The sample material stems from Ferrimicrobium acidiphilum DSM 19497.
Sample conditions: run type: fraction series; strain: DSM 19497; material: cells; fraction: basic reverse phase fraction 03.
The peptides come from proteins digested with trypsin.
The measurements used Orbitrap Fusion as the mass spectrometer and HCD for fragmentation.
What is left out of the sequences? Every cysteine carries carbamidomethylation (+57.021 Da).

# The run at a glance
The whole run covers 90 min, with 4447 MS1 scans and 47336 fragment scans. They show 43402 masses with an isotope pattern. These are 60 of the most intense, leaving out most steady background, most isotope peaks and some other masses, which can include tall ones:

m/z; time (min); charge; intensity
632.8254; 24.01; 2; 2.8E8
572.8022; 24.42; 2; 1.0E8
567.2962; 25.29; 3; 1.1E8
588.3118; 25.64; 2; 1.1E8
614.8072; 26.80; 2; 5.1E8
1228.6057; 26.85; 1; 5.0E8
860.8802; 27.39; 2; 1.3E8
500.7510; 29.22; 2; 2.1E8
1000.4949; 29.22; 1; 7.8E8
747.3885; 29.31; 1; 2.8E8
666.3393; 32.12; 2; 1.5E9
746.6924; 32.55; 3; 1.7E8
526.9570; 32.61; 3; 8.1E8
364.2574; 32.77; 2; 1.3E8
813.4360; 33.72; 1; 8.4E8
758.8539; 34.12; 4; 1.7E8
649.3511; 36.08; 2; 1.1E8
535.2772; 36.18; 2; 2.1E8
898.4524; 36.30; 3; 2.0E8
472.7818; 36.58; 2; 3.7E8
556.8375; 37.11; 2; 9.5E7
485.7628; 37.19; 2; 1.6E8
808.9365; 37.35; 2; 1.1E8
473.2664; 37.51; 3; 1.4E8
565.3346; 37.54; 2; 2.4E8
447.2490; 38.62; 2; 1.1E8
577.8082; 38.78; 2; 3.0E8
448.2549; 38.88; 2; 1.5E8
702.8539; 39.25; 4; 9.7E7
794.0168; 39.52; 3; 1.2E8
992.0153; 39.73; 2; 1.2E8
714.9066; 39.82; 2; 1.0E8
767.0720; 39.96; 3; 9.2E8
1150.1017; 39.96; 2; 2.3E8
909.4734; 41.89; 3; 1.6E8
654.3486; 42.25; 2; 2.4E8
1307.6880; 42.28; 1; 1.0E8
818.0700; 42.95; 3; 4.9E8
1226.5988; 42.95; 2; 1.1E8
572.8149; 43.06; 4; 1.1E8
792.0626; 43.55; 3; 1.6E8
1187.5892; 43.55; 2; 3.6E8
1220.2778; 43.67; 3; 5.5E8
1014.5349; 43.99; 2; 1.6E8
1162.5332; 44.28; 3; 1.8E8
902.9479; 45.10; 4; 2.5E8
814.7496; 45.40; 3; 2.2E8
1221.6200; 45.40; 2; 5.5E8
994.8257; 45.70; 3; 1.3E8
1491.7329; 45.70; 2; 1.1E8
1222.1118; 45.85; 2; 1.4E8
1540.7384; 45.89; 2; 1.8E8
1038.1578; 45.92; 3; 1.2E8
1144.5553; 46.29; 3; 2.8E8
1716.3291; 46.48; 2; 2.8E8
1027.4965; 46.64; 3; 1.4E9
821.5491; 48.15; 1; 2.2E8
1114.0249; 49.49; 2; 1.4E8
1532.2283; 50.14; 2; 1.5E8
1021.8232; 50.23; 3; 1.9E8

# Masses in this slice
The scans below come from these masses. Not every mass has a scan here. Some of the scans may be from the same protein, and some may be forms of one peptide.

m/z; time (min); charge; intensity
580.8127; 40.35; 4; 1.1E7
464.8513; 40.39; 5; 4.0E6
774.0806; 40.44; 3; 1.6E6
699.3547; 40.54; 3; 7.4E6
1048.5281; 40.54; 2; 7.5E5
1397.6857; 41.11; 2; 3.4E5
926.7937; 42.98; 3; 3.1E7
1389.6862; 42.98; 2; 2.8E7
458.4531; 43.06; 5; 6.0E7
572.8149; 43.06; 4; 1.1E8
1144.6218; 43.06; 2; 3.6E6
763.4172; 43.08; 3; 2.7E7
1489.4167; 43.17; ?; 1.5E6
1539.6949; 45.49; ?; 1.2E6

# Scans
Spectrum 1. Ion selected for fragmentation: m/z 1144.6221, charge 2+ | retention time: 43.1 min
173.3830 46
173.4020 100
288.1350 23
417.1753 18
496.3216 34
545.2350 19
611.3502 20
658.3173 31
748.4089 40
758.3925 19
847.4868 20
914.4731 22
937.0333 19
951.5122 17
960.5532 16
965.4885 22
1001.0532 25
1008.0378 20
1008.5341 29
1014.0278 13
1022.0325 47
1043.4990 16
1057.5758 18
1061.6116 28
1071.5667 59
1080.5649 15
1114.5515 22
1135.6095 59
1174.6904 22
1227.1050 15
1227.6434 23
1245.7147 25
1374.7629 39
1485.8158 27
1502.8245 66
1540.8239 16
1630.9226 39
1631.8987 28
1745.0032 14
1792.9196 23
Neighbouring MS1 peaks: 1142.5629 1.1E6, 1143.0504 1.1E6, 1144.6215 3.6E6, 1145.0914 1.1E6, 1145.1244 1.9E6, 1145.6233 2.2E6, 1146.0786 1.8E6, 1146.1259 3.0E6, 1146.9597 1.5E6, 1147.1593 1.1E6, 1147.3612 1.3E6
Fragment annotation:
ion	m/z
b2	288.1350
b3	417.1753
y4	496.3216
b4	545.2350
y5	611.3502
b5	658.3173
y6	748.4089
y7	847.4868
b7	914.4731
y8	960.5532
b16 2+	965.4885
y17 2+	1001.0532
b17 2+	1022.0325
b8	1043.4990
y9	1061.6116
b18 2+	1071.5667
b9	1114.5515
prec-H2O 2+	1135.6095
y10	1174.6904
b10	1227.6434
y11	1245.7147
y12	1374.7629
y13-NH3	1485.8158
y13	1502.8245
b13	1540.8239
y14	1630.9226
b15	1792.9196
Proposed sequence: TWEQLKQEALTLVHDHLVK (99%)

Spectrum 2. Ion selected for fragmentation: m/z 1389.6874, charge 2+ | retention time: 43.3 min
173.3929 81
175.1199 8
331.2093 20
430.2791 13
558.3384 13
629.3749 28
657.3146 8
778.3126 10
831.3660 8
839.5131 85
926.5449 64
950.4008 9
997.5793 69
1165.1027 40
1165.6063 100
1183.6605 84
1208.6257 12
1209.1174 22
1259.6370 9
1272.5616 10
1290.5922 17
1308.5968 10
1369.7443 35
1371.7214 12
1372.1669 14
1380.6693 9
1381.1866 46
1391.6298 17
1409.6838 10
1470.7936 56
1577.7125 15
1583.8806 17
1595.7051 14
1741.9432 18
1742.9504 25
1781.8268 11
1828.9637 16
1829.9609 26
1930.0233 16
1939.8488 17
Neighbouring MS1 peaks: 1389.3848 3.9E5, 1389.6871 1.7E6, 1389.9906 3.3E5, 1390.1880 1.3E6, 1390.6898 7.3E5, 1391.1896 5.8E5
Fragment annotation:
ion	m/z
y1	175.1199
y3	331.2093
y4	430.2791
y5	558.3384
y6	629.3749
y8	839.5131
y9	926.5449
b11	950.4008
y10	997.5793
y23 2+	1165.1027
y23 2+ iso1	1165.6063
y11	1183.6605
y24 2+	1208.6257
y24 2+ iso1	1209.1174
b15-H2O	1290.5922
b15	1308.5968
y12	1369.7443
prec-NH3 2+	1381.1866
b16-H2O	1391.6298
y13	1470.7936
b17-H2O	1577.7125
y14	1583.8806
b17	1595.7051
y16	1741.9432
y16 iso1	1742.9504
y17	1828.9637
y17 iso1	1829.9609
y18	1930.0233
Proposed sequence: SSSTSPSGSATSGTITWWASPIAQVGVR (99%)

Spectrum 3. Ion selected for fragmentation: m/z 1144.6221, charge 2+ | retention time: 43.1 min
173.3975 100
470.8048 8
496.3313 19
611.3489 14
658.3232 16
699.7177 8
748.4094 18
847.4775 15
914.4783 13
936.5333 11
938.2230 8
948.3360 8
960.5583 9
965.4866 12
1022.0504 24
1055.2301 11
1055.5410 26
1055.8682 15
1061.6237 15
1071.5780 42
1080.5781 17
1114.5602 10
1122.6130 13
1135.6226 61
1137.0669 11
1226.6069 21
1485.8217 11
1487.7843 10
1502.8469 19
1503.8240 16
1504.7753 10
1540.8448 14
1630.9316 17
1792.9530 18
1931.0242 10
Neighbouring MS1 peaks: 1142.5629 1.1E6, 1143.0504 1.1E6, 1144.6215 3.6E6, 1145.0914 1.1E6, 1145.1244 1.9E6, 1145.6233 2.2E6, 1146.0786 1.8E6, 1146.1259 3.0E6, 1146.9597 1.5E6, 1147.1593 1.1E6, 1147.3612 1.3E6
The same precursor as scan 1 and at about the same time. The peaks in common include scan 1's y4, y5, y6, y7, y8, y9, y13 and y14.
Fragment annotation:
ion	m/z
y4	496.3313
y5	611.3489
b5	658.3232
y6	748.4094
y7	847.4775
b7	914.4783
y16 2+	936.5333
y8	960.5583
b16 2+	965.4866
b17 2+	1022.0504
y9	1061.6237
b18 2+	1071.5780
b9	1114.5602
prec-H2O 2+	1135.6226
y13-NH3	1485.8217
y13	1502.8469
b13	1540.8448
y14	1630.9316
b15	1792.9530
Proposed sequence: TWEQLKQEALTLVHDHLVK (99%)

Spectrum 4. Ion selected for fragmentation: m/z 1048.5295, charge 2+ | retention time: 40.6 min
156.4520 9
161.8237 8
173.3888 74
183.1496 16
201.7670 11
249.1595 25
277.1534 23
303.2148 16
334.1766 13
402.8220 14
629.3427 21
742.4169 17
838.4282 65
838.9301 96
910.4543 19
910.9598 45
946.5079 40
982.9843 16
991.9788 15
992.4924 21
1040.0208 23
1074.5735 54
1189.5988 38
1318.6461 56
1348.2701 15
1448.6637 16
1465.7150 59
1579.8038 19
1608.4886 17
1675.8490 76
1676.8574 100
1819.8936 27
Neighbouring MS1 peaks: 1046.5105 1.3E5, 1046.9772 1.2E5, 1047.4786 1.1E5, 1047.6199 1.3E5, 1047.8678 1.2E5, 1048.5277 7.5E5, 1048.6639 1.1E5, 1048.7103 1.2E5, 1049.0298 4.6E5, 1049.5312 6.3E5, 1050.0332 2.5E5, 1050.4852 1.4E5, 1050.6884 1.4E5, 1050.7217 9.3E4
Fragment annotation:
ion	m/z
a2	249.1595
b2	277.1534
y2	303.2148
b3	334.1766
y4	629.3427
y5	742.4169
y13 2+	838.4282
y13 2+ iso1	838.9301
y15 2+	910.4543
y7	946.5079
y16-H2O 2+	982.9843
y16 2+	991.9788
prec-NH3 2+	1040.0208
y8	1074.5735
y9	1189.5988
y10	1318.6461
y11-NH3	1448.6637
y11	1465.7150
y13	1675.8490
y13 iso1	1676.8574
y15	1819.8936
Proposed sequence: IYGSPLFEDQGFLYYRK (99%)

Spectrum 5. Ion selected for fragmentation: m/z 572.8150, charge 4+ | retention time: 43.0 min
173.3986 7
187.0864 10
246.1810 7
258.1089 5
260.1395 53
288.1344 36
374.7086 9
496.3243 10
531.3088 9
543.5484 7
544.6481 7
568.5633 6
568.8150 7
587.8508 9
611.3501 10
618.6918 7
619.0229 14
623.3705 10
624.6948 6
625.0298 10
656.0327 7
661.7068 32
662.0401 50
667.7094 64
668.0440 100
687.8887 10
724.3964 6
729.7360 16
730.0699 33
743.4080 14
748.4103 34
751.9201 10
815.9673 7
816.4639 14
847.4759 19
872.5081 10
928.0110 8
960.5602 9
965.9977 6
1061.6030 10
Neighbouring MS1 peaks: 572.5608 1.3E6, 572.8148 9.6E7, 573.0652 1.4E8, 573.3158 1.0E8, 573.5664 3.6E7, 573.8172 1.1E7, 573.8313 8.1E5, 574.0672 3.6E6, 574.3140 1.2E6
Same neutral mass as scan 1, at another charge and at about the same time. Shared peaks include that scan's b2, y4, y5, y6, y7, y8 and y9.
Fragment annotation:
ion	m/z
y2	246.1810
internal EQ	258.1089
a2	260.1395
b2	288.1344
y6 2+	374.7086
y4	496.3243
y9 2+	531.3088
prec-NH3 4+	568.5633
prec-NH3 4+ iso1	568.8150
y10 2+	587.8508
y5	611.3501
y11 2+	623.3705
y16 3+	624.6948
y16 3+ iso1	625.0298
y17 3+	667.7094
y17 3+ iso1	668.0440
y12 2+	687.8887
y18 3+	729.7360
y18 3+ iso1	730.0699
y13-NH3 2+	743.4080
y6	748.4103
y13 2+	751.9201
y14 2+	815.9673
y7	847.4759
y15 2+	872.5081
y8	960.5602
y9	1061.6030
Proposed sequence: TWEQLKQEALTLVHDHLVK (99%)

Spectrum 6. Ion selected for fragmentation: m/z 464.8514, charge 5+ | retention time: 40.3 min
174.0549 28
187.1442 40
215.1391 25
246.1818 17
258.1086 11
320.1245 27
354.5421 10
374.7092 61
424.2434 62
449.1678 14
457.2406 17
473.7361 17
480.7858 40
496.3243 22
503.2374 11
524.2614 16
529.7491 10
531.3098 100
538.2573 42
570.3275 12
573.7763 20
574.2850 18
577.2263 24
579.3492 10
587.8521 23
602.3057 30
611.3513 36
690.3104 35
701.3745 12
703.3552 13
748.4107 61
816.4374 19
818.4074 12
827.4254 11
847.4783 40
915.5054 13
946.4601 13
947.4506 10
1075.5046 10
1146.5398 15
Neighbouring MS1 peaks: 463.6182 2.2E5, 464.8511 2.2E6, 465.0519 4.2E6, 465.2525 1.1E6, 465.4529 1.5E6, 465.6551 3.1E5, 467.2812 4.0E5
Compared with scan 5, the neutral mass is about 31.99 Da heavier. Recurring here: scan 5's y2, y4, y5, y6, y6 2+, y7, y9 2+ and y10 2+. Shifted by that mass: that scan's b2 to 320.1245.
Fragment annotation:
ion	m/z
internal LT-CO	187.1442
internal LT	215.1391
y2	246.1818
internal EQ	258.1086
b2	320.1245
y9 3+	354.5421
y6 2+	374.7092
y7 2+	424.2434
b3	449.1678
internal KQEA	457.2406
b7 2+	473.7361
y8 2+	480.7858
y4	496.3243
internal HDHL	503.2374
b8-NH3 2+	529.7491
y9 2+	531.3098
b8 2+	538.2573
b9 2+	573.7763
b4	577.2263
y10 2+	587.8521
y5	611.3513
b5	690.3104
y6	748.4107
b6	818.4074
y7	847.4783
b7	946.4601
b8	1075.5046
b9	1146.5398
Proposed sequence: TW(diox)EQLKQEALTLVHDHLVK (90%)

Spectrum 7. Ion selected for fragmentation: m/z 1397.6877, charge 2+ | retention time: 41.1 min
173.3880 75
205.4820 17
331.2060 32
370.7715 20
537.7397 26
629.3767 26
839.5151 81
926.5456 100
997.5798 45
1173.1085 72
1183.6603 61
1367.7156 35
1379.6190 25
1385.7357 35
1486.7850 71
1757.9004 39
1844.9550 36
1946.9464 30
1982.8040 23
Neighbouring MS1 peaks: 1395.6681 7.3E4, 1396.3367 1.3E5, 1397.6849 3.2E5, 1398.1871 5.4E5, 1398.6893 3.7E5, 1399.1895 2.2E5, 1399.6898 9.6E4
Fragment annotation:
ion	m/z
y3	331.2060
y6	629.3767
y8	839.5151
y9	926.5456
y10	997.5798
y23 2+	1173.1085
y11	1183.6603
y12-H2O	1367.7156
y12	1385.7357
y13	1486.7850
y16	1757.9004
y17	1844.9550
Proposed sequence: SSSTSPSGSATSGTITW(ox)WASPIAQVGVR (40%)

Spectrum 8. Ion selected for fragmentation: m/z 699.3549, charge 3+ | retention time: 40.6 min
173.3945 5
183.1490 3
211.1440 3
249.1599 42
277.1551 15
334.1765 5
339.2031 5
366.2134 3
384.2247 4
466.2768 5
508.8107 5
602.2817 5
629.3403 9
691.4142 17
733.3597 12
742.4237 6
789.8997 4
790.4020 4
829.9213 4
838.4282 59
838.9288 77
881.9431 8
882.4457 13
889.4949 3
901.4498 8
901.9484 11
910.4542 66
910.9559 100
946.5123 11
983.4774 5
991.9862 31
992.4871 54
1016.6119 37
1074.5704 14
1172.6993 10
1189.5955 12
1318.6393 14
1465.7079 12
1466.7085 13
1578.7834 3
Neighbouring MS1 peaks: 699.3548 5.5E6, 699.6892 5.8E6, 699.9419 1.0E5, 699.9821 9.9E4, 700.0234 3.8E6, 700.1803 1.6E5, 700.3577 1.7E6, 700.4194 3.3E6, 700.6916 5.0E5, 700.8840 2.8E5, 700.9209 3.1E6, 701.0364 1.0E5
Same neutral mass as scan 4, in a different charge state and at about the same time. Recurring here: that scan's y7, y8, y9, y10, y11, y13 2+, y15 2+ and y16 2+.
Fragment annotation:
ion	m/z
internal PL-CO	183.1490
internal PL	211.1440
a2	249.1599
b2	277.1551
b3	334.1765
y3	466.2768
internal PLFED	602.2817
y4	629.3403
y11 2+	733.3597
y5	742.4237
y12 2+	789.8997
y12 2+ iso1	790.4020
y13-NH3 2+	829.9213
y13 2+	838.4282
y13 2+ iso1	838.9288
y14 2+	881.9431
y14 2+ iso1	882.4457
y6	889.4949
y15-H2O 2+	901.4498
y15-NH3 2+	901.9484
y15 2+	910.4542
y15 2+ iso1	910.9559
y7	946.5123
y16-NH3 2+	983.4774
y16 2+	991.9862
y16 2+ iso1	992.4871
y8	1074.5704
y9	1189.5955
y10	1318.6393
y11	1465.7079
y11 iso1	1466.7085
y12	1578.7834
Proposed sequence: IYGSPLFEDQGFLYYRK (99%)

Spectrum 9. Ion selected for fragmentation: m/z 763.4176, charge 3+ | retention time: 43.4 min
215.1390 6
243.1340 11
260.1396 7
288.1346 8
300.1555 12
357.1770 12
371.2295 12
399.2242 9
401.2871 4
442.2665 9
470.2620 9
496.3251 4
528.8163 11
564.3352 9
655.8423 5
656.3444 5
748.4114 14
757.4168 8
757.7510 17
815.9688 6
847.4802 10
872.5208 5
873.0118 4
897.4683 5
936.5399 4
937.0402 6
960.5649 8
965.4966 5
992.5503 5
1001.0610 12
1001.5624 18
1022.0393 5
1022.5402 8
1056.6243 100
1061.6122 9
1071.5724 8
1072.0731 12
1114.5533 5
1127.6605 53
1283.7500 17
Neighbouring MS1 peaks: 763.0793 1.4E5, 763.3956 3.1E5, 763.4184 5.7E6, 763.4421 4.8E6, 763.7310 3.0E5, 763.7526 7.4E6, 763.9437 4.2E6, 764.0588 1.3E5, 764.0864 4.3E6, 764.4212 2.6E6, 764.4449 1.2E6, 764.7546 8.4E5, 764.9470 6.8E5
Same neutral mass as scan 5, in a different charge state and at about the same time. Recurring here: scan 5's b2, y4, y6, y7, y8, y9 and y14 2+.
Fragment annotation:
ion	m/z
a2	260.1396
b2	288.1346
y4	496.3251
b11-H2O 2+	655.8423
b11-H2O 2+ iso1	656.3444
y6	748.4114
prec-H2O 3+	757.4168
prec-NH3 3+	757.7510
y14 2+	815.9688
y7	847.4802
y16 2+	936.5399
y16 2+ iso1	937.0402
y8	960.5649
b16 2+	965.4966
y17-NH3 2+	992.5503
y17 2+	1001.0610
y17 2+ iso1	1001.5624
b17 2+	1022.0393
b17 2+ iso1	1022.5402
y9	1061.6122
b18 2+	1071.5724
b18 2+ iso1	1072.0731
b9	1114.5533
Proposed sequence: TWEQLKQEALTLVHDHLVK (99%)

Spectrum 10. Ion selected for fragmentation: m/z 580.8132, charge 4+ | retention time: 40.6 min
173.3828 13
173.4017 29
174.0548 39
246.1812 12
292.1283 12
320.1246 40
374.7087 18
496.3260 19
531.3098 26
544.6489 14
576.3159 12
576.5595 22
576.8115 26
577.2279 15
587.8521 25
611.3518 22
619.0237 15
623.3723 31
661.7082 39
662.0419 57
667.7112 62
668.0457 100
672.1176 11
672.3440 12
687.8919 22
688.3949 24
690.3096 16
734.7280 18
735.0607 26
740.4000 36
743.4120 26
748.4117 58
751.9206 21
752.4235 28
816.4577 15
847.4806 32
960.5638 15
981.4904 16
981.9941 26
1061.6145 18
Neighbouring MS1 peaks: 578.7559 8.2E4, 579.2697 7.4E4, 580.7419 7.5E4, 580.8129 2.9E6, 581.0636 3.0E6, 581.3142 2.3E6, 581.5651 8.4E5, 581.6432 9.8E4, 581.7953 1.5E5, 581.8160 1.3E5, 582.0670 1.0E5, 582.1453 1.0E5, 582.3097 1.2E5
The same neutral mass as scan 6, at another charge and at about the same time. The peaks in common include that scan's y2, y4, y5, y6, y6 2+, y7, y9 2+ and y10 2+.
Fragment annotation:
ion	m/z
y2	246.1812
a2	292.1283
b2	320.1246
y6 2+	374.7087
y4	496.3260
y9 2+	531.3098
prec-H2O 4+	576.3159
prec-NH3 4+	576.5595
prec-NH3 4+ iso1	576.8115
b4	577.2279
y10 2+	587.8521
y5	611.3518
y11 2+	623.3723
y17 3+	667.7112
y17 3+ iso1	668.0457
y12 2+	687.8919
y12 2+ iso1	688.3949
b5	690.3096
y18 3+	740.4000
y13-NH3 2+	743.4120
y6	748.4117
y13 2+	751.9206
y13 2+ iso1	752.4235
y7	847.4806
y8	960.5638
b16 2+	981.4904
b16 2+ iso1	981.9941
y9	1061.6145
Proposed sequence: TW(diox)EQLKQEALTLVHDHLVK (90%)

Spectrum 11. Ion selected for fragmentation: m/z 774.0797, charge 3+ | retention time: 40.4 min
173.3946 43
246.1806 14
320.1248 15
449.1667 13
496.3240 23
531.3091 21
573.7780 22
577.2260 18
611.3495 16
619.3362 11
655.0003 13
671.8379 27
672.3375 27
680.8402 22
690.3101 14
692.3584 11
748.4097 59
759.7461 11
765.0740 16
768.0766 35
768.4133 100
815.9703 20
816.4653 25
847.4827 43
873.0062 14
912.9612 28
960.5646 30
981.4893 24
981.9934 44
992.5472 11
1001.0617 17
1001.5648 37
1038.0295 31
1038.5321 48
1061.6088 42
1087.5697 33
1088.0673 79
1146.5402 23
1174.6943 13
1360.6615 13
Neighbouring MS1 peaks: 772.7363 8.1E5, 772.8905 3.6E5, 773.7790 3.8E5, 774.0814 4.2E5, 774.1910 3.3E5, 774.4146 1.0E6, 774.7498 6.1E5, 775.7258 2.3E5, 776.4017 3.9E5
The same neutral mass as scan 6, in a different charge state and at about the same time. Recurring here: that scan's b9, b9 2+, y2, y4, y5, y6, y7 and y9 2+.
Fragment annotation:
ion	m/z
y2	246.1806
b2	320.1248
b3	449.1667
y4	496.3240
y9 2+	531.3091
b9 2+	573.7780
b4	577.2260
y5	611.3495
b11-H2O 2+	671.8379
b11-H2O 2+ iso1	672.3375
b11 2+	680.8402
b5	690.3101
y6	748.4097
prec-H2O 3+	768.0766
prec-NH3 3+	768.4133
y14 2+	815.9703
y14 2+ iso1	816.4653
y7	847.4827
b15 2+	912.9612
y8	960.5646
b16 2+	981.4893
b16 2+ iso1	981.9934
y17-NH3 2+	992.5472
y17 2+	1001.0617
y17 2+ iso1	1001.5648
b17 2+	1038.0295
b17 2+ iso1	1038.5321
y9	1061.6088
b18 2+	1087.5697
b18 2+ iso1	1088.0673
b9	1146.5402
y10	1174.6943
b11	1360.6615
Proposed sequence: TW(diox)EQLKQEALTLVHDHLVK (90%)

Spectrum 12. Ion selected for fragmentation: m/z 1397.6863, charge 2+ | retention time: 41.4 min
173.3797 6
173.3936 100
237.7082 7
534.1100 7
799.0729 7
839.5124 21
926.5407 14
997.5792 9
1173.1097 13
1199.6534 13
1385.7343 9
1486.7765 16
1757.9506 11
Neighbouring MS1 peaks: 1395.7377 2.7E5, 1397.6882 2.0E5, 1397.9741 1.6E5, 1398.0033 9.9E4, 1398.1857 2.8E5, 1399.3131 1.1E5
Fragment annotation:
ion	m/z
y8	839.5124
y9	926.5407
y10	997.5792
y23 2+	1173.1097
y11	1199.6534
y12	1385.7343
y13	1486.7765
y16	1757.9506
Proposed sequence: SSSTSPSGSATSGTITWW(ox)ASPIAQVGVR (40%)

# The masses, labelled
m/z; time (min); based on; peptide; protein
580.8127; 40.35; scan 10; TW(diox)EQLKQEALTLVHDHLVK; Putative ABC transporter-binding protein (A0A0D8FQH5)
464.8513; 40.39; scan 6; TW(diox)EQLKQEALTLVHDHLVK; Putative ABC transporter-binding protein (A0A0D8FQH5)
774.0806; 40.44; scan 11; TW(diox)EQLKQEALTLVHDHLVK; Putative ABC transporter-binding protein (A0A0D8FQH5)
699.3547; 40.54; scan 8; IYGSPLFEDQGFLYYRK; Putative ABC transporter-binding protein (A0A0D8FQH5)
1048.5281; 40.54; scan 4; IYGSPLFEDQGFLYYRK; Putative ABC transporter-binding protein (A0A0D8FQH5)
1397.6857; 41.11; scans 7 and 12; SSSTSPSGSATSGTITW(ox)WASPIAQVGVR (only a guess); Putative ABC transporter-binding protein (A0A0D8FQH5), if the peptide is right
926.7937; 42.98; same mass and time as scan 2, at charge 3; SSSTSPSGSATSGTITWWASPIAQVGVR; Putative ABC transporter-binding protein (A0A0D8FQH5)
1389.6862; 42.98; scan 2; SSSTSPSGSATSGTITWWASPIAQVGVR; Putative ABC transporter-binding protein (A0A0D8FQH5)
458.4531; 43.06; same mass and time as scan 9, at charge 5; TWEQLKQEALTLVHDHLVK; Putative ABC transporter-binding protein (A0A0D8FQH5)
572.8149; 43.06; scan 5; TWEQLKQEALTLVHDHLVK; Putative ABC transporter-binding protein (A0A0D8FQH5)
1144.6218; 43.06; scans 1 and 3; TWEQLKQEALTLVHDHLVK; Putative ABC transporter-binding protein (A0A0D8FQH5)
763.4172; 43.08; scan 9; TWEQLKQEALTLVHDHLVK; Putative ABC transporter-binding protein (A0A0D8FQH5)
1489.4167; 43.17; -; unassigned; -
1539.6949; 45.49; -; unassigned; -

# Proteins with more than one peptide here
- Scans 1, 2, 3, 4, 5, 6, 8, 9, 10 and 11: 3 peptides of Putative ABC transporter-binding protein (FEAC_27220, A0A0D8FQH5). These scans cover residues 38-65, 156-172 and 185-203 of its 445 residues. Scans 7 and 12 may belong here too.